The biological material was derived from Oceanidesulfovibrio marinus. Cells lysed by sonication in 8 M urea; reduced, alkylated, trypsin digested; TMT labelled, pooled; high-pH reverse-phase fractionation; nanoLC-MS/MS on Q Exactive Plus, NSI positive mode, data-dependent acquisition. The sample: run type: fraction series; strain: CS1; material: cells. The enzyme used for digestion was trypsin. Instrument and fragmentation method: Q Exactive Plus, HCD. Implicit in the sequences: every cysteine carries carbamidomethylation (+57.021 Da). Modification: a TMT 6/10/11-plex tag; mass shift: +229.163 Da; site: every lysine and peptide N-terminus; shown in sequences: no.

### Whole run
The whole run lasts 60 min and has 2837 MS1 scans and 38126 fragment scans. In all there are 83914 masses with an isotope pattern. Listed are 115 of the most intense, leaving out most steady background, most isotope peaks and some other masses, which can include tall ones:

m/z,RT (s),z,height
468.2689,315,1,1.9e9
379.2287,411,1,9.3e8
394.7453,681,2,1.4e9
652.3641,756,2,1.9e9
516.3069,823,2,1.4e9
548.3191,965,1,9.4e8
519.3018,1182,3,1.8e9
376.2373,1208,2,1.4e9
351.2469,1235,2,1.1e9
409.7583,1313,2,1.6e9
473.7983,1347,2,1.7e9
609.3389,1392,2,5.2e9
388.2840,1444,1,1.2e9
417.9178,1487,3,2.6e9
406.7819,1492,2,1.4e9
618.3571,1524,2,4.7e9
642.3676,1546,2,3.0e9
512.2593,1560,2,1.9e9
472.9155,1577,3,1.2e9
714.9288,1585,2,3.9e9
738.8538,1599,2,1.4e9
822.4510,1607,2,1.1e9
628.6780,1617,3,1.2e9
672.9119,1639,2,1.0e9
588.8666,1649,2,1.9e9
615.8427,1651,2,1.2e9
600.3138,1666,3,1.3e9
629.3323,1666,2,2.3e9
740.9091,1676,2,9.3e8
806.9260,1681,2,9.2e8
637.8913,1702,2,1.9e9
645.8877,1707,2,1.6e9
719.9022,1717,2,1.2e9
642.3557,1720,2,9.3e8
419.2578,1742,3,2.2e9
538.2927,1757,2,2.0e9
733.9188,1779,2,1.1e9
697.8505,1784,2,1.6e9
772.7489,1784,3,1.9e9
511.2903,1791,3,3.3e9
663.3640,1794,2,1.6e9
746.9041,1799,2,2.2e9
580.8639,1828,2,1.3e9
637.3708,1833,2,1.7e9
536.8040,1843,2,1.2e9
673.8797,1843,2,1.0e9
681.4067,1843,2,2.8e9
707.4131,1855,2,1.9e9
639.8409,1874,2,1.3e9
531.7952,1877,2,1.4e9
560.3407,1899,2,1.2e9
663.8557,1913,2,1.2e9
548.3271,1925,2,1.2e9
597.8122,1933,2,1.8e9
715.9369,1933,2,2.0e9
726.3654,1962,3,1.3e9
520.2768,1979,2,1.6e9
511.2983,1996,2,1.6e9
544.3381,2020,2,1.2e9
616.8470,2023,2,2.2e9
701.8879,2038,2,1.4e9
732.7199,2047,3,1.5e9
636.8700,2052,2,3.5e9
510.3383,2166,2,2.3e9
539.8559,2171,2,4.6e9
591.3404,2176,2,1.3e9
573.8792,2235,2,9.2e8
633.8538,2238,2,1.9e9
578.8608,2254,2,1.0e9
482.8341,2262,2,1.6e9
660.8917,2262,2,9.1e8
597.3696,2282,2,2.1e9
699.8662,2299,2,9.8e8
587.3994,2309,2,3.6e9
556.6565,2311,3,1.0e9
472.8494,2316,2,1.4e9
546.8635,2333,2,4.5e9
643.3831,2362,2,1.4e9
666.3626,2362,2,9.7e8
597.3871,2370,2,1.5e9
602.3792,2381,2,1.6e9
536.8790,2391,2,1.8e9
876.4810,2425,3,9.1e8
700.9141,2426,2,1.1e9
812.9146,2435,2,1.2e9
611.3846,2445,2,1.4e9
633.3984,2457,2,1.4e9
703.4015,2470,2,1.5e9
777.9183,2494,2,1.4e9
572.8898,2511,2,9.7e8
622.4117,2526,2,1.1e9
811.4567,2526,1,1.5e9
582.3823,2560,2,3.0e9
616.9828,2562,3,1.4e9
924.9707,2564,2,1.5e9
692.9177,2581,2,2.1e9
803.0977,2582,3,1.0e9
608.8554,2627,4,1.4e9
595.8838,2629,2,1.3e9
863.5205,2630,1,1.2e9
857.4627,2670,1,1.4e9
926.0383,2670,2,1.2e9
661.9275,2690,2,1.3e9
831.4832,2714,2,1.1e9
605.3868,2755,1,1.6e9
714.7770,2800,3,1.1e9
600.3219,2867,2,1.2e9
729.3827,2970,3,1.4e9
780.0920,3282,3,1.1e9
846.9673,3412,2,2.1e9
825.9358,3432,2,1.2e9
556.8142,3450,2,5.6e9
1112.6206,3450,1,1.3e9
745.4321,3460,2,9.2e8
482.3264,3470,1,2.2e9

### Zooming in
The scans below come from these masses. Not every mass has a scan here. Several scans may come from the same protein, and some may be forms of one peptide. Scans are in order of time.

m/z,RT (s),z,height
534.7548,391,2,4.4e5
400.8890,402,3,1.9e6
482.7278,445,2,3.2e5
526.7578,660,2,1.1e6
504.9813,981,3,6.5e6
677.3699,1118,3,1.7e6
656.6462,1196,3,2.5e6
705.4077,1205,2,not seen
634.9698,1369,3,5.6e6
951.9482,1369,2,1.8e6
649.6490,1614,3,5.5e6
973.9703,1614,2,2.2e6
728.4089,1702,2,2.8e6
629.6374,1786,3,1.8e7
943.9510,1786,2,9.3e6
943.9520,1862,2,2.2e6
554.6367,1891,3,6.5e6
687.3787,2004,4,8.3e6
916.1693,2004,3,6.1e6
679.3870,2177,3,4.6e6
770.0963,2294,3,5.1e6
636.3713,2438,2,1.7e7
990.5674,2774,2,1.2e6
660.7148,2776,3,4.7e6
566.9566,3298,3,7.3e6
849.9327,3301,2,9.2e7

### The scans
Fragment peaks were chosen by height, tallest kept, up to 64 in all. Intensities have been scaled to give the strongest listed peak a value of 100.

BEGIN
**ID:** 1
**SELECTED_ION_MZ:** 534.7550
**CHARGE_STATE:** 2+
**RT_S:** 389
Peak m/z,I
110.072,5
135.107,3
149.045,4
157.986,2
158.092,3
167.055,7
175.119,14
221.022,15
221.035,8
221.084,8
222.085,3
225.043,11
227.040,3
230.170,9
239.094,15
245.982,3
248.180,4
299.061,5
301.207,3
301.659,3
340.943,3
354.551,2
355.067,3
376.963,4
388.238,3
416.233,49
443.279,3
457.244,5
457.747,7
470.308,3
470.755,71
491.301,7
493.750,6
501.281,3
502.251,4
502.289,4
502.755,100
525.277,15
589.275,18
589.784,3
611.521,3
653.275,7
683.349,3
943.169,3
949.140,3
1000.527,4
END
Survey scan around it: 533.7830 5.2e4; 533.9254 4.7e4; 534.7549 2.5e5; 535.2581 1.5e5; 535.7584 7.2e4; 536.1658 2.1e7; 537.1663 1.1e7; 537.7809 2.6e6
Peak identities: [(158.092, "y(1)-NH3"), (175.119, "y(1)"), (230.170, "intact tag"), (301.207, "b(1)"), (388.238, "a(2)"), (416.233, "b(2)"), (502.755, "precursor-CH4SO²⁺"), (589.275, "y(5)-CH4SO"), (653.275, "y(5)")]
Rank 1: ADPSM[Oxidation]M[Oxidation]R
Reliability: strong, 95%
Competing matches: -
From: histidine kinase (E8L03_09110, A0ABX6NH97)

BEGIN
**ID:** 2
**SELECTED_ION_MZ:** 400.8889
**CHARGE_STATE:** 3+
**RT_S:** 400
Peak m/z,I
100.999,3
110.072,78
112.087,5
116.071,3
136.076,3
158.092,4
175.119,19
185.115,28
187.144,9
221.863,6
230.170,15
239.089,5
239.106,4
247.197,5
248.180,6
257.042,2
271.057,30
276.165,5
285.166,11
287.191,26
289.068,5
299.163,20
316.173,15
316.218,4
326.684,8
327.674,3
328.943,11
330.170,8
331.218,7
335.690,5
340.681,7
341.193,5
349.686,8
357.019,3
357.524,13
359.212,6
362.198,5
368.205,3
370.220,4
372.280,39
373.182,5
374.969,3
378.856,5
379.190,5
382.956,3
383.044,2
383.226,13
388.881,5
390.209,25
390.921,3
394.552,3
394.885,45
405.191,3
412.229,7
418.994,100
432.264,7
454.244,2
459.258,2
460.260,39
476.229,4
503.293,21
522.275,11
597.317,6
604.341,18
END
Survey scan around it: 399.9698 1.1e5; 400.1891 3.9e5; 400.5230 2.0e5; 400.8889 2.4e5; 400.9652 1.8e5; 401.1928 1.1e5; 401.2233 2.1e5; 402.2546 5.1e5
Peak identities: [(110.072, "H immonium"), (112.087, "R-NH3 immonium"), (158.092, "y(1)-NH3"), (175.119, "y(1)"), (230.170, "intact tag"), (276.165, "y(2)"), (299.163, "b(3)²⁺"), (331.218, "b(1)"), (340.681, "b(4)-H2O²⁺"), (349.686, "b(4)²⁺"), (362.198, "y(6)-H2O²⁺"), (373.182, "y(3)-NH3"), (390.209, "y(3)"), (394.885, "precursor-H2O³⁺"), (432.264, "a(2)"), (454.244, "b(6)-H2O²⁺"), (460.260, "b(2)"), (503.293, "y(4)"), (597.317, "b(3)"), (604.341, "y(5)")]
Rank 1: TEHTINTR
Reliability: very strong, 99%
Competing matches: -
From: Chemotaxis protein CheW (DQK91_17860, A0A6P1ZCW9)

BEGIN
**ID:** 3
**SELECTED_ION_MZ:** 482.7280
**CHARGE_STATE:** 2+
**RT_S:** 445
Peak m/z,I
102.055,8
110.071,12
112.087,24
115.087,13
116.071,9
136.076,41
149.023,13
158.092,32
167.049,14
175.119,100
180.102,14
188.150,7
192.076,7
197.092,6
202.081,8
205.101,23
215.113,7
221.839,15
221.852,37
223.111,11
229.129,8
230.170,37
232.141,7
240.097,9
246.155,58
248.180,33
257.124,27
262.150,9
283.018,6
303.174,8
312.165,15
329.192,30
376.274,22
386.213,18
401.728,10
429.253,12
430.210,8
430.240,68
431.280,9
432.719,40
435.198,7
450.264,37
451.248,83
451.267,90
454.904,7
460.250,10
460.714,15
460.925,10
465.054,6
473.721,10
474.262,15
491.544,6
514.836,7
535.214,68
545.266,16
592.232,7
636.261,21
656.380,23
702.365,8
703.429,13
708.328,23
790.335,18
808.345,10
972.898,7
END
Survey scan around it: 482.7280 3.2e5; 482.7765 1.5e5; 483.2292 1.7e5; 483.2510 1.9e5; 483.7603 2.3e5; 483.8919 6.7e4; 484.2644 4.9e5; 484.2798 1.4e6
Peak identities: no ion series assigned
Rank 1: no reliable match

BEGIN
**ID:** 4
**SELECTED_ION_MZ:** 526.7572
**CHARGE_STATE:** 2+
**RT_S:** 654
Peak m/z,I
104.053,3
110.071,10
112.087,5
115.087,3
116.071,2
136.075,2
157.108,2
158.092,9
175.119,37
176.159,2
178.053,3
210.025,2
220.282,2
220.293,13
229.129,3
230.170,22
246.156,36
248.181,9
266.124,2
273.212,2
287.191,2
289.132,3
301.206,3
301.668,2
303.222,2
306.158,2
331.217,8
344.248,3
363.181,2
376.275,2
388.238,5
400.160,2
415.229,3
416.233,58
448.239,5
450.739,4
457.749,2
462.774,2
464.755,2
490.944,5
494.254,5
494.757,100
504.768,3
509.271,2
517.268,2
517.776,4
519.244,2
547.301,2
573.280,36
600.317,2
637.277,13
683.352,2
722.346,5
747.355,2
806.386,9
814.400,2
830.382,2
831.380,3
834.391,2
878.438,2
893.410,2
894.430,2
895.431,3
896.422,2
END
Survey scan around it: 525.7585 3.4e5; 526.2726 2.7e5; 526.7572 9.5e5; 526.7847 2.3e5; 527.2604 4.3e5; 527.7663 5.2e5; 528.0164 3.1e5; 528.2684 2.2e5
Compared with scan 1, this peptide measures about 16.00 Da lighter. Shared peaks include that scan's b(1), b(2) and y(1). Shifted by that mass: that scan's y(5) to 637.277.
Peak identities: [(104.053, "M immonium"), (112.087, "R-NH3 immonium"), (157.108, "y(1)-H2O"), (158.092, "y(1)-NH3"), (175.119, "y(1)"), (230.170, "intact tag"), (273.212, "a(1)"), (289.132, "y(2)-NH3"), (301.206, "b(1)"), (306.158, "y(2)"), (388.238, "a(2)"), (416.233, "b(2)"), (494.757, "precursor-CH4SO²⁺"), (573.280, "y(5)-CH4SO"), (600.317, "b(4)"), (637.277, "y(5)"), (683.352, "b(5)-CH4SO"), (747.355, "b(5)"), (814.400, "b(6)-CH4SO")]
Rank 1: ADPSM[Oxidation]MR
Reliability: very strong, 99%
Competing matches: -
From: histidine kinase (E8L03_09110, A0ABX6NH97)

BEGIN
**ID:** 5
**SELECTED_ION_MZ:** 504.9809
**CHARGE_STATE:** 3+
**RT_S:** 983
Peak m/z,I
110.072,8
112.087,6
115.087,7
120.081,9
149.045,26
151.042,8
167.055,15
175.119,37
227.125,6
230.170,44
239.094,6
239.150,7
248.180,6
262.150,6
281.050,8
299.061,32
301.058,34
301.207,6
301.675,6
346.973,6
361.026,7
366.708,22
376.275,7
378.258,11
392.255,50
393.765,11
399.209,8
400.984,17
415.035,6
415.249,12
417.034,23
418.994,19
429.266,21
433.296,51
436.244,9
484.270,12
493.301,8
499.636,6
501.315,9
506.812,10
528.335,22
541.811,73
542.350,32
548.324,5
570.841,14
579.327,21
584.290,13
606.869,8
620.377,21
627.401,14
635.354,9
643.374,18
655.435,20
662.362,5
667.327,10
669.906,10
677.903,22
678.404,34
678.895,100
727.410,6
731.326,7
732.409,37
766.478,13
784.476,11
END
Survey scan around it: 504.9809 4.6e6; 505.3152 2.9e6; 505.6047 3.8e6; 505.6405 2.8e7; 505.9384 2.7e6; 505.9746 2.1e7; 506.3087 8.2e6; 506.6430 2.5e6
Peak identities: [(112.087, "R-NH3 immonium"), (175.119, "y(1)"), (230.170, "intact tag"), (301.207, "b(1)"), (393.765, "b(4)²⁺"), (429.266, "b(3)"), (501.315, "y(5)"), (506.812, "b(6)²⁺"), (570.841, "b(8)²⁺"), (606.869, "y(10)²⁺"), (620.377, "b(9)²⁺"), (669.906, "b(10)²⁺"), (727.410, "y(7)")]
Rank 1: AAGKPEAGVVR
Reliability: strong, 90%
Competing matches: -
From: histidine kinase (E8L03_09110, A0ABX6NH97)
Probable co-eluting peptide: GQIVRPSDGK, charge 3, m/z 505.64; its peaks: y(1) 376.275, b(2) 415.249, y(2) 433.296, b(3) 528.335, y(3) 548.324, b(4) 627.401, y(4) 635.354, y(5) 732.409

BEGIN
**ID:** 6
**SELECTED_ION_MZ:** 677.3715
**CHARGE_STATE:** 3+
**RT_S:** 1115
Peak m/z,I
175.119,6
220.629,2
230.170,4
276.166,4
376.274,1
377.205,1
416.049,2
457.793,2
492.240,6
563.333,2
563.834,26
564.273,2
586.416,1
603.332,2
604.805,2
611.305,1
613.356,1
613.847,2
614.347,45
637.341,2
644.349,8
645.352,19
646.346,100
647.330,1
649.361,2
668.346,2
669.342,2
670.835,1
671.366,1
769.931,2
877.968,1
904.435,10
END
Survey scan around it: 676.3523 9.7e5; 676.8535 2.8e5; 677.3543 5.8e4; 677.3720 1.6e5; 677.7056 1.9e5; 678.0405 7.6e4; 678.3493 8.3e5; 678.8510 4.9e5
Peak identities: [(175.119, "y(1)"), (230.170, "intact tag"), (276.166, "y(2)"), (457.793, "b(4)²⁺"), (492.240, "y(4)"), (563.834, "b(6)²⁺"), (671.366, "precursor-H2O³⁺"), (769.931, "b(10)²⁺"), (877.968, "b(12)²⁺"), (904.435, "y(8)")]
Rank 1: NVNKPDPVTN[Deamidated]SETR
Reliability: weak, 60%
Competing matches: something else (weak, 40%)
From: Rap1a immunity protein domain-containing protein (E8L03_08585, A0ABX6NEF2), if the peptide is right

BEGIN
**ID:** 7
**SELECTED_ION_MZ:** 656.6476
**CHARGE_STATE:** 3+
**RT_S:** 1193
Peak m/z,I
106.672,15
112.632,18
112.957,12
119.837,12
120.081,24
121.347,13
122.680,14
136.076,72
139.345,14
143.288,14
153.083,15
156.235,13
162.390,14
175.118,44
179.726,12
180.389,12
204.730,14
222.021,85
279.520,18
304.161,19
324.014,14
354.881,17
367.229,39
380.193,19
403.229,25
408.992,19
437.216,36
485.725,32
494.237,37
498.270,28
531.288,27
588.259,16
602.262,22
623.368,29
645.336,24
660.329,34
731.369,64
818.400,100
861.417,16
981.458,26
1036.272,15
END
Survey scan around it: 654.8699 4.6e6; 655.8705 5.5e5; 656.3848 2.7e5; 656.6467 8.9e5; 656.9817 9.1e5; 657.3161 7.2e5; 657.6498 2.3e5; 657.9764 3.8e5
Peak identities: [(120.081, "F immonium"), (136.076, "Y immonium"), (175.118, "y(1)"), (304.161, "y(2)"), (367.229, "b(1)"), (380.193, "b(4)²⁺"), (403.229, "y(3)"), (437.216, "b(5)²⁺"), (485.725, "b(6)-NH3²⁺"), (494.237, "b(6)²⁺"), (498.270, "b(2)"), (531.288, "y(4)"), (645.336, "b(3)"), (660.329, "y(5)"), (731.369, "y(6)"), (818.400, "y(7)"), (981.458, "y(8)")]
Rank 1: HMFNNNYSAEQVER
Reliability: very strong, 99%
Competing matches: -
From: MerR family transcriptional regulator (DQK91_02310, A0A6P1ZQL0)

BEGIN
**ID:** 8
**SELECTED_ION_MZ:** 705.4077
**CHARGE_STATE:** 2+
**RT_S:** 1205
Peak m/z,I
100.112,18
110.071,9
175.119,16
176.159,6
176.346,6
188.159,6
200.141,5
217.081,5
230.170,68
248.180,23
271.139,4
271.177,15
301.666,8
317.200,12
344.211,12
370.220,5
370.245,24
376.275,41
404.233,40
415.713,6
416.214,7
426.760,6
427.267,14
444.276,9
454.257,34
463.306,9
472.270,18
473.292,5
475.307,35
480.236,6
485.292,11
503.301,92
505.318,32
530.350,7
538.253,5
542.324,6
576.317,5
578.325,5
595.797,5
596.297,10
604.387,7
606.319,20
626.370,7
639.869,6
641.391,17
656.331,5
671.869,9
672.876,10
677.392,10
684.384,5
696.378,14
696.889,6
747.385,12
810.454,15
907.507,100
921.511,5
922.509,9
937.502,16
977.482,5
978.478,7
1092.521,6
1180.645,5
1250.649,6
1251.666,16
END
Peak identities: [(230.170, "intact tag"), (317.200, "b(1)"), (376.275, "y(1)"), (404.233, "b(2)"), (454.257, "y(6)²⁺"), (463.306, "y(2)"), (475.307, "a(3)"), (485.292, "b(3)-H2O"), (503.301, "b(3)"), (626.370, "y(3)"), (696.378, "y(4)-NH3"), (696.889, "precursor-NH3²⁺"), (810.454, "y(5)"), (907.507, "y(6)")]
Rank 1: SSVPPSYSK
Reliability: very strong, 99%
Competing matches: -
From: NAD(P)-dependent oxidoreductase (E8L03_10040, A0ABX6NF70)

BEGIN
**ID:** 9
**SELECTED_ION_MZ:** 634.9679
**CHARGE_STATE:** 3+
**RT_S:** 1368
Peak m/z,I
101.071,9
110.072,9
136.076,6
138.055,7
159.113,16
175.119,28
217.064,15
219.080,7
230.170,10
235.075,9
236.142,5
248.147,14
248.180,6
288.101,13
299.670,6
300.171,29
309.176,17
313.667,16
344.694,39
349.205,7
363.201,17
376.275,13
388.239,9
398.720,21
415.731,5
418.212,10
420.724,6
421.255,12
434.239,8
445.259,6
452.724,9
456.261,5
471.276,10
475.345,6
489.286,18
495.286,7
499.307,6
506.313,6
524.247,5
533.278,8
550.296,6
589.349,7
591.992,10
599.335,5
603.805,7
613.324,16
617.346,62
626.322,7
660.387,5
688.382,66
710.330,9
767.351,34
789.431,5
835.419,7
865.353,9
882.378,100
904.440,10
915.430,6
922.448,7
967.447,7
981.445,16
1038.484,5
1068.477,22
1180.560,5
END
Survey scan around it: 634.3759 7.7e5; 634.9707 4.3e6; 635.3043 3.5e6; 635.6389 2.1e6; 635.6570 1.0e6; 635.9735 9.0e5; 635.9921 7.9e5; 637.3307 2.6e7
Peak identities: [(101.071, "Q immonium"), (175.119, "y(1)"), (217.064, "int. M[Oxidation]S-H2O"), (219.080, "int. AM[Oxidation]"), (230.170, "intact tag"), (235.075, "int. M[Oxidation]S"), (388.239, "b(2)"), (421.255, "y(3)"), (471.276, "b(3)-H2O"), (489.286, "b(3)"), (550.296, "y(4)"), (589.349, "a(4)"), (599.335, "b(4)-H2O"), (617.346, "b(4)"), (660.387, "a(5)"), (688.382, "b(5)"), (710.330, "y(5)"), (767.351, "y(6)"), (835.419, "b(6)"), (865.353, "y(7)-NH3"), (882.378, "y(7)"), (904.440, "b(7)-H2O"), (922.448, "b(7)"), (981.445, "y(8)"), (1068.477, "y(9)")]
Rank 1: SATQAM[Oxidation]SVN[Deamidated]GCEFVR
Reliability: very strong, 99%
Competing matches: -
From: Rap1a immunity protein domain-containing protein (E8L03_08585, A0ABX6NEF2)

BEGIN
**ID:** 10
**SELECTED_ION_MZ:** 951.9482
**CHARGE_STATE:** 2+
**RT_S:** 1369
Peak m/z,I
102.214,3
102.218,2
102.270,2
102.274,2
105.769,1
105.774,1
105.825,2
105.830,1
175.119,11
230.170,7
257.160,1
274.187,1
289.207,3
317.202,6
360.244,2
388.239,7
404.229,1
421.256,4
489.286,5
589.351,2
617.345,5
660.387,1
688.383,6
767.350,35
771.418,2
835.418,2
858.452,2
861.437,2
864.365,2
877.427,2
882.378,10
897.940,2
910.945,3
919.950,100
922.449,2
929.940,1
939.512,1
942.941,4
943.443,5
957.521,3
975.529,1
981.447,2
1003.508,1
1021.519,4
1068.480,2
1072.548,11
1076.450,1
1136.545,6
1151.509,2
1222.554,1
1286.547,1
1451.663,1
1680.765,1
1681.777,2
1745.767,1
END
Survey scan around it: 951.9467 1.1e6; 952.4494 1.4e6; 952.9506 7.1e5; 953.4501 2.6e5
The same neutral mass as scan 9, in a different charge state and at about the same time. Shared peaks include scan 9's b(6), b(7), y(1), y(3), y(6), y(7), y(8) and y(9).
Peak identities: [(175.119, "y(1)"), (230.170, "intact tag"), (257.160, "y(2)-NH3"), (274.187, "y(2)"), (289.207, "a(1)"), (317.202, "b(1)"), (360.244, "a(2)"), (388.239, "b(2)"), (404.229, "y(3)-NH3"), (421.256, "y(3)"), (489.286, "b(3)"), (589.351, "a(4)"), (617.345, "b(4)"), (660.387, "a(5)"), (688.383, "b(5)"), (767.350, "y(6)"), (771.418, "b(6)-CH4SO"), (835.418, "b(6)"), (858.452, "b(7)-CH4SO"), (864.365, "y(7)-H2O"), (882.378, "y(7)"), (919.950, "precursor-CH4SO²⁺"), (922.449, "b(7)"), (942.941, "precursor-H2O²⁺"), (943.443, "precursor-NH3²⁺"), (957.521, "b(8)-CH4SO"), (981.447, "y(8)"), (1003.508, "b(8)-H2O"), (1021.519, "b(8)"), (1068.480, "y(9)"), (1072.548, "b(9)-CH4SO"), (1136.545, "b(9)"), (1151.509, "y(10)-CH4SO"), (1222.554, "y(11)-CH4SO"), (1286.547, "y(11)"), (1451.663, "y(13)-CH4SO")]
Rank 1: SATQAM[Oxidation]SVN[Deamidated]GCEFVR
Reliability: very strong, 99%
Competing matches: -
From: Rap1a immunity protein domain-containing protein (E8L03_08585, A0ABX6NEF2)

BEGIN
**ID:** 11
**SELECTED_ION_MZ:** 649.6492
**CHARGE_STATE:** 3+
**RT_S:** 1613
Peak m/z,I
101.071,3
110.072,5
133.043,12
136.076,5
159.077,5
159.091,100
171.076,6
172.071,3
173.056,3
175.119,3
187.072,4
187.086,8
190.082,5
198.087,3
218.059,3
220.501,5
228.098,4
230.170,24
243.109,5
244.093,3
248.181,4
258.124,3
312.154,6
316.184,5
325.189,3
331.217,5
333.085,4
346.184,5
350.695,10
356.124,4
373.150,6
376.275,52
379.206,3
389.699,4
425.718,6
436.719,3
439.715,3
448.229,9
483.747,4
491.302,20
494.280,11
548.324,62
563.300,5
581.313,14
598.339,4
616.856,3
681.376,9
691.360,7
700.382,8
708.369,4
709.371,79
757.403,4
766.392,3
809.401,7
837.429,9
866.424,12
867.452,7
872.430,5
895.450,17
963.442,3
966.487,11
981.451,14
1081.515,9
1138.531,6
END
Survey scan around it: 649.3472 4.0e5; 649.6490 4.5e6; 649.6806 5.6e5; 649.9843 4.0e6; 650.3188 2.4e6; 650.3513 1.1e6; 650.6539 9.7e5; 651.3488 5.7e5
Peak identities: [(101.071, "Q immonium"), (133.043, "C(cam) immonium"), (136.076, "Y immonium"), (159.077, "int. TG"), (159.091, "W immonium"), (173.056, "int. DG"), (187.072, "int. AD"), (218.059, "int. GC"), (230.170, "intact tag"), (244.093, "int. ADG"), (258.124, "int. WA"), (316.184, "y(4)-H2O²⁺"), (325.189, "y(4)²⁺"), (331.217, "b(1)"), (333.085, "int. DGC"), (373.150, "int. WAD"), (376.275, "y(1)"), (491.302, "y(2)"), (494.280, "b(2)"), (548.324, "y(3)"), (563.300, "b(3)-H2O"), (581.313, "b(3)"), (681.376, "a(4)"), (691.360, "b(4)-H2O"), (709.371, "b(4)"), (809.401, "y(5)"), (866.424, "y(6)"), (867.452, "a(5)"), (895.450, "b(5)"), (963.442, "y(7)-H2O"), (966.487, "b(6)"), (981.451, "y(7)"), (1081.515, "b(7)"), (1138.531, "b(8)")]
Rank 1: TYSQWADGCTGDK
Reliability: very strong, 99%
Competing matches: -
From: Rap1a immunity protein domain-containing protein (E8L03_08585, A0ABX6NEF2)

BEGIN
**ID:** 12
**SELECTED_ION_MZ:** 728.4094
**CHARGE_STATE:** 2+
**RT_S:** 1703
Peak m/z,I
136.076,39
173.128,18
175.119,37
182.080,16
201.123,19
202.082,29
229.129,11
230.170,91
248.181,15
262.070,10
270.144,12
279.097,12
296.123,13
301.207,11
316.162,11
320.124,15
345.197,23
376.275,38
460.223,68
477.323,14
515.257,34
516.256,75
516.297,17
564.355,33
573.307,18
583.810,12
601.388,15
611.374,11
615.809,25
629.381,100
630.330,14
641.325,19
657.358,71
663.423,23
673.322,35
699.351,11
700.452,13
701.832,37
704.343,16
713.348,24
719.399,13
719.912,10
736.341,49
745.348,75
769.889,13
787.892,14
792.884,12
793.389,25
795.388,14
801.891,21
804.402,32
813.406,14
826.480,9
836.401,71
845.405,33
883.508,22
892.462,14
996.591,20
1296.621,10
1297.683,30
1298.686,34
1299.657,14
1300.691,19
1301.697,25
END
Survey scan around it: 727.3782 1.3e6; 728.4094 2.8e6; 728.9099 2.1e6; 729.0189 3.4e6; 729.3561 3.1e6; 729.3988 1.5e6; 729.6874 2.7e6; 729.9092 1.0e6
Peak identities: [(136.076, "Y immonium"), (230.170, "intact tag"), (345.197, "b(1)"), (376.275, "y(1)"), (460.223, "b(2)"), (477.323, "y(2)"), (564.355, "y(3)"), (573.307, "b(3)"), (630.330, "b(4)"), (663.423, "y(4)"), (719.399, "precursor-H2O²⁺"), (793.389, "b(5)"), (826.480, "y(5)"), (883.508, "y(6)"), (892.462, "b(6)"), (996.591, "y(7)")]
Rank 1: DDLGYVSTK
Reliability: very strong, 99%
Competing matches: -
From: Glycosyltransferase (E8L03_01190, A0ABX6NAK2)

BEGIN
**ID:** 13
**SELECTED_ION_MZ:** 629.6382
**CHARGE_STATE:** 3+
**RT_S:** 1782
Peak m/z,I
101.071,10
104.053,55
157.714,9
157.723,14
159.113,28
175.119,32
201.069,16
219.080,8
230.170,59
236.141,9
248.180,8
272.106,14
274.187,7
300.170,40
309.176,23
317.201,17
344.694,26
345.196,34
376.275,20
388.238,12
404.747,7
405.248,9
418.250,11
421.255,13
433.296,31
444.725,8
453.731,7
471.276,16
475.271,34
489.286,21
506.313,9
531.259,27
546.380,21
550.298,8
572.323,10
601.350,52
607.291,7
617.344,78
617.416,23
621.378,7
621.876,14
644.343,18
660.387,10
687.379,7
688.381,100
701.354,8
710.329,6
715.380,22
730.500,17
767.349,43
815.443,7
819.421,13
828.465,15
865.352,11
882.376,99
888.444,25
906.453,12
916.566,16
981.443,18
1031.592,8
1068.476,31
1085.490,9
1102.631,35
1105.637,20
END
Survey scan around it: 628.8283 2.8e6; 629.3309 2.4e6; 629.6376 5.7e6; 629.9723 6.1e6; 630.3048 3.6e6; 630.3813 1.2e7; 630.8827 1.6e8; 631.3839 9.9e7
Relative to scan 10, the neutral mass is about 15.99 Da lighter. Recurring here: that scan's b(5), y(1), y(2), y(3), y(6), y(7), y(8) and y(9). Moved by the same mass: that scan's b(6) to 819.421, b(7) to 906.453.
Peak identities: [(101.071, "Q immonium"), (104.053, "M immonium"), (175.119, "y(1)"), (201.069, "int. MS-H2O"), (219.080, "int. MS"), (230.170, "intact tag"), (274.187, "y(2)"), (317.201, "b(1)"), (388.238, "b(2)"), (421.255, "y(3)"), (471.276, "b(3)-H2O"), (489.286, "b(3)"), (550.298, "y(4)"), (617.344, "b(4)"), (660.387, "a(5)"), (688.381, "b(5)"), (710.329, "y(5)"), (767.349, "y(6)"), (819.421, "b(6)"), (865.352, "y(7)-NH3"), (882.376, "y(7)"), (888.444, "b(7)-H2O"), (906.453, "b(7)"), (981.443, "y(8)"), (1068.476, "y(9)")]
Rank 1: SATQAMSVN[Deamidated]GCEFVR
Reliability: very strong, 99%
Competing matches: -
From: Rap1a immunity protein domain-containing protein (E8L03_08585, A0ABX6NEF2)

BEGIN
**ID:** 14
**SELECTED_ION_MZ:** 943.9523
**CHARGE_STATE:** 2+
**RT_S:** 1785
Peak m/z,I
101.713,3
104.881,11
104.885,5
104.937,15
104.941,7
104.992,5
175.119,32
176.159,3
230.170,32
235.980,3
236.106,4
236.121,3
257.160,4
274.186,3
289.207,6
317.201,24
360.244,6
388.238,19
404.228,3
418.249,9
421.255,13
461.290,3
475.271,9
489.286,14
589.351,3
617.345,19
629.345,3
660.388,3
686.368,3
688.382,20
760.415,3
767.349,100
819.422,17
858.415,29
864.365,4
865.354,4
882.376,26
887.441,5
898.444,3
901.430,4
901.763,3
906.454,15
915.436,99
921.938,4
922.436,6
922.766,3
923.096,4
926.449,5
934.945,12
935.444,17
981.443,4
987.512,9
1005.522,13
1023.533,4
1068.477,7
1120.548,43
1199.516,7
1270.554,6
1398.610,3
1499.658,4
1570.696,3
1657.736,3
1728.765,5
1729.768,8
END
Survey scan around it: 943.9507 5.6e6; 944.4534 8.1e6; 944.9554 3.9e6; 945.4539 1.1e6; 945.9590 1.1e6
Same neutral mass as scan 13, at another charge and at about the same time. Recurring here: scan 13's b(7), y(1), y(2), y(3), y(6), y(7), y(8) and y(9).
Peak identities: [(175.119, "y(1)"), (230.170, "intact tag"), (257.160, "y(2)-NH3"), (274.186, "y(2)"), (289.207, "a(1)"), (317.201, "b(1)"), (360.244, "a(2)"), (388.238, "b(2)"), (404.228, "y(3)-NH3"), (421.255, "y(3)"), (461.290, "a(3)"), (489.286, "b(3)"), (589.351, "a(4)"), (617.345, "b(4)"), (660.388, "a(5)"), (688.382, "b(5)"), (767.349, "y(6)"), (819.422, "b(6)"), (864.365, "y(7)-H2O"), (865.354, "y(7)-NH3"), (882.376, "y(7)"), (906.454, "b(7)"), (934.945, "precursor-H2O²⁺"), (935.444, "precursor-NH3²⁺"), (981.443, "y(8)"), (987.512, "b(8)-H2O"), (1005.522, "b(8)"), (1068.477, "y(9)"), (1120.548, "b(9)"), (1199.516, "y(10)"), (1270.554, "y(11)"), (1398.610, "y(12)"), (1499.658, "y(13)"), (1570.696, "y(14)")]
Rank 1: SATQAMSVN[Deamidated]GCEFVR
Reliability: very strong, 99%
Competing matches: -
From: Rap1a immunity protein domain-containing protein (E8L03_08585, A0ABX6NEF2)

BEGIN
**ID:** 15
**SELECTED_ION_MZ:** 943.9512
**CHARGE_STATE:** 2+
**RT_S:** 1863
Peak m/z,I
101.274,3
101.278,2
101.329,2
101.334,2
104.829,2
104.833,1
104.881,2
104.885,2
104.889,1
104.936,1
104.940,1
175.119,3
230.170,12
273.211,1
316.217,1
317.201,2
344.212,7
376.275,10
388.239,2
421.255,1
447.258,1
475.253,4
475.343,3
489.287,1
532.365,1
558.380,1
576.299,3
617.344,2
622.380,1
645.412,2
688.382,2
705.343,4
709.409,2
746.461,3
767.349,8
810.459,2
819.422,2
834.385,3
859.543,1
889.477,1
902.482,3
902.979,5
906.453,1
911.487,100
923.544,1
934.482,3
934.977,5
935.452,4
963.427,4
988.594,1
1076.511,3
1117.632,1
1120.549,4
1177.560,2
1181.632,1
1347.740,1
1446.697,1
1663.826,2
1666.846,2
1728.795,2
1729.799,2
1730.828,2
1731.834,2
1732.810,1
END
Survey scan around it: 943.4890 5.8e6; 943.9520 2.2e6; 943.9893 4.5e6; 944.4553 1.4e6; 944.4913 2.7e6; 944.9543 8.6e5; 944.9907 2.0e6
The same precursor as scan 14. The peaks in common include that scan's b(4), b(5), b(6), b(7), b(9), y(1), y(3) and y(6).
Peak identities: [(175.119, "y(1)"), (230.170, "intact tag"), (317.201, "b(1)"), (388.239, "b(2)"), (421.255, "y(3)"), (489.287, "b(3)"), (617.344, "b(4)"), (688.382, "b(5)"), (767.349, "y(6)"), (819.422, "b(6)"), (906.453, "b(7)"), (963.427, "y(8)-H2O"), (1120.549, "b(9)"), (1177.560, "b(10)")]
Rank 1: SATQAMSVN[Deamidated]GCEFVR
Reliability: strong, 90%
Competing matches: -
From: Rap1a immunity protein domain-containing protein (E8L03_08585, A0ABX6NEF2)

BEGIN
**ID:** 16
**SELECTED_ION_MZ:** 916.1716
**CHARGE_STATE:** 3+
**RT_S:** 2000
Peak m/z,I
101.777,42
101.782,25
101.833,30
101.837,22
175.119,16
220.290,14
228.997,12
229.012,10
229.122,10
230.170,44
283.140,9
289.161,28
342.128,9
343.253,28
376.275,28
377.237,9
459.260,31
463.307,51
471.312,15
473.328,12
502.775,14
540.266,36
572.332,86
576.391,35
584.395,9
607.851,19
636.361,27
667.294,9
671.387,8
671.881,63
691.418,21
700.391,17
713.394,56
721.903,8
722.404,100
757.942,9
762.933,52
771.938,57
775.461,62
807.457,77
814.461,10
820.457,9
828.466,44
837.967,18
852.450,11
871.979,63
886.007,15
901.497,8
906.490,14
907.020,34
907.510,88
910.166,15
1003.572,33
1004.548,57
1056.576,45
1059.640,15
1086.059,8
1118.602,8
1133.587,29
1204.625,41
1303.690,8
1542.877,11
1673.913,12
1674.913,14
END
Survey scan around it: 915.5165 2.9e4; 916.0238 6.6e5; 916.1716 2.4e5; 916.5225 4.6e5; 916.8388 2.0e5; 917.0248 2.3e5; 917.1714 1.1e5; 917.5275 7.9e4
Peak identities: [(230.170, "intact tag"), (342.128, "int. PED"), (376.275, "y(1)"), (459.260, "y(6)²⁺"), (463.307, "y(2)"), (502.775, "y(7)²⁺"), (572.332, "b(6)²⁺"), (576.391, "y(3)"), (607.851, "b(7)²⁺"), (636.361, "b(8)²⁺"), (671.881, "b(9)²⁺"), (691.418, "y(4)"), (713.394, "b(10)-H2O²⁺"), (722.404, "b(10)²⁺"), (762.933, "b(11)-H2O²⁺"), (771.938, "b(11)²⁺"), (807.457, "b(12)²⁺"), (820.457, "y(5)"), (871.979, "b(13)²⁺"), (906.490, "b(14)-H2O²⁺"), (910.166, "precursor-H2O³⁺"), (1004.548, "y(7)"), (1086.059, "b(17)²⁺"), (1133.587, "y(8)"), (1204.625, "y(9)"), (1303.690, "y(10)"), (1542.877, "b(11)")]
Rank 1: CKPLADAGATVAESPEDISK
Reliability: very strong, 99%
Competing matches: -
From: NAD(P)-dependent oxidoreductase (E8L03_10040, A0ABX6NF70)

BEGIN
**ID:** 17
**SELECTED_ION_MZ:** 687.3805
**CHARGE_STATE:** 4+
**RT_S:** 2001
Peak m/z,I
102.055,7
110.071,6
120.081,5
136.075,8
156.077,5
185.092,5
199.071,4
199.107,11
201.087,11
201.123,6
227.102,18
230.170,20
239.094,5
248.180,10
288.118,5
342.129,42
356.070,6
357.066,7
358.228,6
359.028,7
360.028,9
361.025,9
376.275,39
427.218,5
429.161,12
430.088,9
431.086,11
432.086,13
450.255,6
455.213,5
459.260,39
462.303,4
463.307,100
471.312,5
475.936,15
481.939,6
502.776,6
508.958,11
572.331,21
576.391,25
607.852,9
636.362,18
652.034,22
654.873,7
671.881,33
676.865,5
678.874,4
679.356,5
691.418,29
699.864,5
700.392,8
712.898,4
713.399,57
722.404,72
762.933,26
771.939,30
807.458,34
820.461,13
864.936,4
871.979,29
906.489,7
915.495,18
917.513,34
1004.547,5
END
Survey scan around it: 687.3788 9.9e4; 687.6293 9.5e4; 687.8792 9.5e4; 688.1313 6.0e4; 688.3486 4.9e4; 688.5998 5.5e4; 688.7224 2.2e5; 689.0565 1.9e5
The same neutral mass as scan 16, in a different charge state and at about the same time. Recurring here: that scan's y(1), y(2), y(3), y(4), y(5), y(6)²⁺, y(7) and y(7)²⁺.
Peak identities: [(102.055, "E immonium"), (185.092, "int. SP"), (199.107, "int. PE-CO"), (201.087, "int. AE"), (201.123, "int. TV"), (227.102, "int. PE"), (230.170, "intact tag"), (288.118, "int. AES"), (342.129, "int. PED"), (376.275, "y(1)"), (429.161, "int. SPED"), (450.255, "y(6)-H2O²⁺"), (455.213, "int. PEDI"), (459.260, "y(6)²⁺"), (463.307, "y(2)"), (502.776, "y(7)²⁺"), (572.331, "b(6)²⁺"), (576.391, "y(3)"), (607.852, "b(7)²⁺"), (636.362, "b(8)²⁺"), (671.881, "b(9)²⁺"), (691.418, "y(4)"), (713.399, "b(10)-H2O²⁺"), (722.404, "b(10)²⁺"), (762.933, "b(11)-H2O²⁺"), (771.939, "b(11)²⁺"), (807.458, "b(12)²⁺"), (820.461, "y(5)"), (871.979, "b(13)²⁺"), (906.489, "b(14)-H2O²⁺"), (915.495, "b(14)²⁺"), (917.513, "y(6)"), (1004.547, "y(7)")]
Rank 1: CKPLADAGATVAESPEDISK
Reliability: very strong, 99%
Competing matches: -
From: NAD(P)-dependent oxidoreductase (E8L03_10040, A0ABX6NF70)

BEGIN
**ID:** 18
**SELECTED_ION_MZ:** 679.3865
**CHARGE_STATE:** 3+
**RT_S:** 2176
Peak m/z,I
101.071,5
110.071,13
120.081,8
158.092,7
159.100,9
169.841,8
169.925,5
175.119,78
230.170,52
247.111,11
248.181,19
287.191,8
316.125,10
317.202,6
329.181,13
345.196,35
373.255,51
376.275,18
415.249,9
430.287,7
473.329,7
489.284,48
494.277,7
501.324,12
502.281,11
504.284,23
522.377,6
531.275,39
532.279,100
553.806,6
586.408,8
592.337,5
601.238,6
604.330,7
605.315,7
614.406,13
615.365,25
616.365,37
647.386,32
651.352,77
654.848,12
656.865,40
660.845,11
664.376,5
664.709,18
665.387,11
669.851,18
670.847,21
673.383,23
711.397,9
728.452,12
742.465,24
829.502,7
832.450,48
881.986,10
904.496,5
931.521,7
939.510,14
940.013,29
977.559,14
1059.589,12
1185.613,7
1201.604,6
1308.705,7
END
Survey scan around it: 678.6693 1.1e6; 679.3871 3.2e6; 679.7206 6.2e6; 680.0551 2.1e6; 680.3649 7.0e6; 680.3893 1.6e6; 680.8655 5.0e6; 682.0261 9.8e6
Peak identities: no ion series assigned
Rank 1: no peptide assigned

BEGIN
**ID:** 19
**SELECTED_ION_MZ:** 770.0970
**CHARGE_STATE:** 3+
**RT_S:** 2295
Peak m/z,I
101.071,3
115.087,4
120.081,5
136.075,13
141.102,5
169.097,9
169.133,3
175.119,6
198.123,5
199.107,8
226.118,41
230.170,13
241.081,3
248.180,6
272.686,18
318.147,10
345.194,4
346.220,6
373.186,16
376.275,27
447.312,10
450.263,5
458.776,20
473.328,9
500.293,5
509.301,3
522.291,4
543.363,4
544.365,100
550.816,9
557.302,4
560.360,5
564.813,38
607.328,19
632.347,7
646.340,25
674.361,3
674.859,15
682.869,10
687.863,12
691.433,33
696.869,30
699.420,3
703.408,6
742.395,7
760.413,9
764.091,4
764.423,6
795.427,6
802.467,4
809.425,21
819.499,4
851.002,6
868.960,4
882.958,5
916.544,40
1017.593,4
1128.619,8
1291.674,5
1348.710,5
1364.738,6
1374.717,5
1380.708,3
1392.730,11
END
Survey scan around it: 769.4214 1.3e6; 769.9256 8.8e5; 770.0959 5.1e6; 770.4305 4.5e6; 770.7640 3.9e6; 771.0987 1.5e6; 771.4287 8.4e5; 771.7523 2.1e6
Peak identities: [(101.071, "Q immonium"), (120.081, "F immonium"), (136.075, "Y immonium"), (141.102, "int. PA-CO"), (169.097, "int. PA"), (198.123, "int. PQ-CO"), (199.107, "int. TP"), (226.118, "int. PQ"), (230.170, "intact tag"), (272.686, "y(3)²⁺"), (346.220, "y(4)²⁺"), (373.186, "int. PQF"), (376.275, "y(1)"), (447.312, "y(2)"), (450.263, "y(6)-NH3²⁺"), (458.776, "y(6)²⁺"), (500.293, "b(7)²⁺"), (509.301, "y(7)²⁺"), (544.365, "y(3)"), (564.813, "b(8)²⁺"), (646.340, "b(9)²⁺"), (687.863, "b(10)-H2O²⁺"), (691.433, "y(4)"), (696.869, "b(10)²⁺"), (764.091, "precursor-H2O³⁺"), (764.423, "precursor-NH3³⁺"), (802.467, "y(5)-NH3"), (809.425, "b(12)²⁺"), (819.499, "y(5)"), (882.958, "b(13)²⁺"), (916.544, "y(6)"), (1017.593, "y(7)"), (1128.619, "b(8)"), (1291.674, "b(9)"), (1364.738, "a(10)"), (1374.717, "b(10)-H2O"), (1392.730, "b(10)")]
Rank 1: RDLLASNEYTPQFPAK
Reliability: very strong, 99%
Competing matches: -
From: NAD(P)-dependent oxidoreductase (E8L03_10040, A0ABX6NF70)

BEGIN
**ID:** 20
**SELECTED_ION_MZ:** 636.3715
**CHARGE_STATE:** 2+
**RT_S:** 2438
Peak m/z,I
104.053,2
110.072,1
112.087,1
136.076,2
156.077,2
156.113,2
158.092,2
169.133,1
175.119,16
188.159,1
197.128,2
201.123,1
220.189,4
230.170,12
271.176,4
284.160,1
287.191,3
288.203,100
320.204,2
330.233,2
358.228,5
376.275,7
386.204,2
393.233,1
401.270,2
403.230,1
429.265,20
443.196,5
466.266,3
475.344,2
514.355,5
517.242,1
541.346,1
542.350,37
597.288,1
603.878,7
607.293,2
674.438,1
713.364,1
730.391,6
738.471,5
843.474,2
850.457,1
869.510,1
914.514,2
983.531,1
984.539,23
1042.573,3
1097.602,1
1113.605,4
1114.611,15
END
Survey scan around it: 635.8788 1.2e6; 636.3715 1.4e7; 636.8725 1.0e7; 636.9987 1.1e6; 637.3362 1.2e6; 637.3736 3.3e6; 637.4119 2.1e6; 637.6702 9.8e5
Peak identities: [(104.053, "M immonium"), (112.087, "R-NH3 immonium"), (158.092, "y(1)-NH3"), (169.133, "int. PV-CO"), (175.119, "y(1)"), (197.128, "int. PV"), (230.170, "intact tag"), (271.176, "y(2)-NH3"), (287.191, "b(1)"), (288.203, "y(2)"), (330.233, "a(2)"), (358.228, "b(2)"), (386.204, "y(3)-NH3"), (401.270, "a(3)"), (403.230, "y(3)"), (429.265, "b(3)"), (443.196, "int. PVMD"), (514.355, "a(4)"), (517.242, "y(4)-NH3"), (542.350, "b(4)"), (713.364, "y(6)-NH3"), (730.391, "y(6)"), (738.471, "b(6)"), (843.474, "y(7)"), (869.510, "b(7)"), (914.514, "y(8)"), (984.539, "b(8)")]
Rank 1: GAAIPVMDLR
Reliability: very strong, 99%
Competing matches: -
From: Chemotaxis protein CheW (DQK91_17860, A0A6P1ZCW9)

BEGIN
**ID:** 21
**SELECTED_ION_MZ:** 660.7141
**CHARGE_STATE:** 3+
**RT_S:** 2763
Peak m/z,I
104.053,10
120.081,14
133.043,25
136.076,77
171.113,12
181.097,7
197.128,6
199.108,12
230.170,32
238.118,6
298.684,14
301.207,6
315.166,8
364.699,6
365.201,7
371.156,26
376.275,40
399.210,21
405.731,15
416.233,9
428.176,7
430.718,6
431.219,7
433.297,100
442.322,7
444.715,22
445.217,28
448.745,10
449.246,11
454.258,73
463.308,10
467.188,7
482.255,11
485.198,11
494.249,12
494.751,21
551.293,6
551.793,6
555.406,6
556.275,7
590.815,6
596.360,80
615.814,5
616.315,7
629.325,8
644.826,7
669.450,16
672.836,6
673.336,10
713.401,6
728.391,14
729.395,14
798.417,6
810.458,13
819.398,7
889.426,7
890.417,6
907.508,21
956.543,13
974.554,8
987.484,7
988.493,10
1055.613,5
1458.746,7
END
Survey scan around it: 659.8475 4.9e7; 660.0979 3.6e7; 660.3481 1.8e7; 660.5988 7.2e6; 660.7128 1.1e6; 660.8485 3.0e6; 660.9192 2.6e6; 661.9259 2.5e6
Relative to scan 8, the neutral mass is about 570.32 Da heavier. Shared peaks include that scan's y(1), y(2), y(5), y(6) and y(6)²⁺. Shifted by that mass: scan 8's b(2) to 974.554 (b(7) here).
Peak identities: [(104.053, "M immonium"), (136.076, "Y immonium"), (230.170, "intact tag"), (376.275, "y(1)"), (405.731, "y(5)²⁺"), (442.322, "b(2)"), (454.258, "y(6)²⁺"), (463.308, "y(2)"), (555.406, "b(3)"), (669.450, "b(4)"), (713.401, "y(4)"), (810.458, "y(5)"), (907.508, "y(6)"), (956.543, "b(7)-H2O"), (974.554, "b(7)"), (1055.613, "b(8)-H2O")]
Rank 1: LVINMSSVPPSYSK
Reliability: very strong, 99%
Competing matches: -
From: NAD(P)-dependent oxidoreductase (E8L03_10040, A0ABX6NF70)

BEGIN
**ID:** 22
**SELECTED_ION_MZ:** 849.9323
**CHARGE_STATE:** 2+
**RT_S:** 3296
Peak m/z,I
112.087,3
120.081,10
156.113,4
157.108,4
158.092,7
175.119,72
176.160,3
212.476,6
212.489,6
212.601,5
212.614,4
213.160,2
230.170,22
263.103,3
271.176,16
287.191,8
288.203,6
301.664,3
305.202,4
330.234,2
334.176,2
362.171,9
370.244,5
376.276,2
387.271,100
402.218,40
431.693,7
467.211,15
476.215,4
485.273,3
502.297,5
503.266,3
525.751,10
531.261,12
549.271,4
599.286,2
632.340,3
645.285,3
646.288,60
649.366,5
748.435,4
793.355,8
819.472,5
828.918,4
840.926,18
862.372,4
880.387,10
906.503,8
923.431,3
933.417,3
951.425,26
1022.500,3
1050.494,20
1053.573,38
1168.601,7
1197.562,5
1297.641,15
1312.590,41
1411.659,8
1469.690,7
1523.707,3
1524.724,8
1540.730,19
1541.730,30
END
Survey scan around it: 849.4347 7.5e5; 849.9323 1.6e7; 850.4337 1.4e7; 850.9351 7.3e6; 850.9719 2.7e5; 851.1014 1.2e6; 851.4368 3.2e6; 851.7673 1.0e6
Peak identities: [(112.087, "R-NH3 immonium"), (120.081, "F immonium"), (157.108, "y(1)-H2O"), (158.092, "y(1)-NH3"), (175.119, "y(1)"), (213.160, "int. VL"), (230.170, "intact tag"), (263.103, "int. DF"), (271.176, "y(2)-NH3"), (287.191, "b(1)"), (288.203, "y(2)"), (362.171, "int. VFD"), (370.244, "y(3)-NH3"), (387.271, "y(3)"), (402.218, "b(2)"), (485.273, "y(4)-NH3"), (502.297, "y(4)"), (503.266, "a(3)"), (531.261, "b(3)"), (632.340, "y(5)-NH3"), (646.288, "b(4)"), (649.366, "y(5)"), (748.435, "y(6)"), (793.355, "b(5)"), (819.472, "y(7)"), (840.926, "precursor-H2O²⁺"), (862.372, "b(6)-H2O"), (880.387, "b(6)"), (906.503, "y(8)"), (923.431, "a(7)"), (933.417, "b(7)-H2O"), (951.425, "b(7)"), (1022.500, "a(8)"), (1050.494, "b(8)"), (1053.573, "y(9)"), (1168.601, "y(10)"), (1197.562, "b(9)"), (1297.641, "y(11)"), (1312.590, "b(10)"), (1411.659, "b(11)")]
Rank 1: GDEDFSAVFDVLR
Reliability: very strong, 99%
Competing matches: -
From: NAD(P)-dependent oxidoreductase (E8L03_10040, A0ABX6NF70)

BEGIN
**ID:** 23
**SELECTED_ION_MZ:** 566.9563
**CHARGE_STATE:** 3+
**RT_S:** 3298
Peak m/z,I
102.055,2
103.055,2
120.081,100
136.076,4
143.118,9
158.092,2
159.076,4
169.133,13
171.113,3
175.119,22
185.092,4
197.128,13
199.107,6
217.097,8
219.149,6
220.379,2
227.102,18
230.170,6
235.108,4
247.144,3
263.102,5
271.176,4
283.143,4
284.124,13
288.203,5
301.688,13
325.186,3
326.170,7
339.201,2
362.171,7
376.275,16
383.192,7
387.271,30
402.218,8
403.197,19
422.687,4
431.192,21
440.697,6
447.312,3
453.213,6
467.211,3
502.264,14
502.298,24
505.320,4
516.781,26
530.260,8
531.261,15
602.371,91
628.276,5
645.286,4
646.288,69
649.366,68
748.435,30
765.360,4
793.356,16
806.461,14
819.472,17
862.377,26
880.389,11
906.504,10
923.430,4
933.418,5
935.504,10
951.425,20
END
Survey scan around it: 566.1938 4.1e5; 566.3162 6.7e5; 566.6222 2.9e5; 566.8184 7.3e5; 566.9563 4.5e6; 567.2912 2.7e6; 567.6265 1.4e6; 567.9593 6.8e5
The same neutral mass as scan 22, in a different charge state and at about the same time. Recurring here: that scan's y(1), y(2), y(3), y(4), y(5), y(6), y(7) and y(8).
Peak identities: [(102.055, "E immonium"), (120.081, "F immonium"), (143.118, "int. AV-CO"), (158.092, "y(1)-NH3"), (159.076, "int. SA"), (171.113, "int. AV"), (175.119, "y(1)"), (217.097, "int. FS-H2O"), (219.149, "int. VF-CO"), (230.170, "intact tag"), (235.108, "int. FS"), (247.144, "int. VF"), (263.102, "int. DF"), (271.176, "y(2)-NH3"), (288.203, "y(2)"), (325.186, "y(5)²⁺"), (362.171, "int. VFD"), (387.271, "y(3)"), (402.218, "b(2)"), (502.298, "y(4)"), (531.261, "b(3)"), (628.276, "b(4)-H2O"), (646.288, "b(4)"), (649.366, "y(5)"), (748.435, "y(6)"), (765.360, "a(5)"), (793.356, "b(5)"), (819.472, "y(7)"), (862.377, "b(6)-H2O"), (880.389, "b(6)"), (906.504, "y(8)"), (923.430, "a(7)"), (933.418, "b(7)-H2O"), (951.425, "b(7)")]
Rank 1: GDEDFSAVFDVLR
Reliability: very strong, 99%
Competing matches: -
From: NAD(P)-dependent oxidoreductase (E8L03_10040, A0ABX6NF70)

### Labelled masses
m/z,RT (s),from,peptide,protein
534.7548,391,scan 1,ADPSM[Oxidation]M[Oxidation]R,histidine kinase (A0ABX6NH97)
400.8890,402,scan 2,TEHTINTR,Chemotaxis protein CheW (A0A6P1ZCW9)
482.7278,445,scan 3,unknown,-
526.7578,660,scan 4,ADPSM[Oxidation]MR,histidine kinase (A0ABX6NH97)
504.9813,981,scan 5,AAGKPEAGVVR,histidine kinase (A0ABX6NH97)
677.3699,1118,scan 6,NVNKPDPVTN[Deamidated]SETR (uncertain),"Rap1a immunity protein domain-containing protein (A0ABX6NEF2), if the peptide is right"
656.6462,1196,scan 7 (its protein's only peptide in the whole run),HMFNNNYSAEQVER,MerR family transcriptional regulator (A0A6P1ZQL0) (rests on one peptide)
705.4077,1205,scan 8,SSVPPSYSK,NAD(P)-dependent oxidoreductase (A0ABX6NF70)
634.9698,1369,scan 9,SATQAM[Oxidation]SVN[Deamidated]GCEFVR,Rap1a immunity protein domain-containing protein (A0ABX6NEF2)
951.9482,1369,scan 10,SATQAM[Oxidation]SVN[Deamidated]GCEFVR,Rap1a immunity protein domain-containing protein (A0ABX6NEF2)
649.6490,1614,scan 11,TYSQWADGCTGDK,Rap1a immunity protein domain-containing protein (A0ABX6NEF2)
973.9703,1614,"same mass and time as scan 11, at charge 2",TYSQWADGCTGDK,Rap1a immunity protein domain-containing protein (A0ABX6NEF2)
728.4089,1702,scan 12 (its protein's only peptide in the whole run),DDLGYVSTK,Glycosyltransferase (A0ABX6NAK2) (rests on one peptide)
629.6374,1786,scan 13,SATQAMSVN[Deamidated]GCEFVR,Rap1a immunity protein domain-containing protein (A0ABX6NEF2)
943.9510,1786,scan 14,SATQAMSVN[Deamidated]GCEFVR,Rap1a immunity protein domain-containing protein (A0ABX6NEF2)
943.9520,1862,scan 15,SATQAMSVN[Deamidated]GCEFVR,Rap1a immunity protein domain-containing protein (A0ABX6NEF2)
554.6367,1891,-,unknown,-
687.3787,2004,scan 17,CKPLADAGATVAESPEDISK,NAD(P)-dependent oxidoreductase (A0ABX6NF70)
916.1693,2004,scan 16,CKPLADAGATVAESPEDISK,NAD(P)-dependent oxidoreductase (A0ABX6NF70)
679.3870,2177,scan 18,unknown,-
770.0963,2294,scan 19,RDLLASNEYTPQFPAK,NAD(P)-dependent oxidoreductase (A0ABX6NF70)
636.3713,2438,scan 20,GAAIPVMDLR,Chemotaxis protein CheW (A0A6P1ZCW9)
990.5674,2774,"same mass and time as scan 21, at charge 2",LVINMSSVPPSYSK,NAD(P)-dependent oxidoreductase (A0ABX6NF70)
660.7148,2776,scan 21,LVINMSSVPPSYSK,NAD(P)-dependent oxidoreductase (A0ABX6NF70)
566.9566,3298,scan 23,GDEDFSAVFDVLR,NAD(P)-dependent oxidoreductase (A0ABX6NF70)
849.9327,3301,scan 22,GDEDFSAVFDVLR,NAD(P)-dependent oxidoreductase (A0ABX6NF70)

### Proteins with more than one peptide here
- Scans 1, 4 and 5: 2 peptides of histidine kinase (E8L03_09110, A0ABX6NH97). These scans cover residues 438-448 and 585-591 of its 831 residues.
- Scans 2 and 20: 2 peptides of Chemotaxis protein CheW (DQK91_17860, A0A6P1ZCW9). These scans cover residues 66-75 and 83-90 of its 179 residues.
- Scans 8, 16, 17, 19, 21, 22 and 23: 5 peptides of NAD(P)-dependent oxidoreductase (E8L03_10040, A0ABX6NF70). These scans cover residues 38-57, 91-104, 221-236 and 275-287 of its 290 residues.
- Scans 9, 10, 11, 13, 14 and 15: 2 peptides of Rap1a immunity protein domain-containing protein (E8L03_08585, A0ABX6NEF2). These scans cover residues 50-77 of its 181 residues. Scan 6 may belong here too.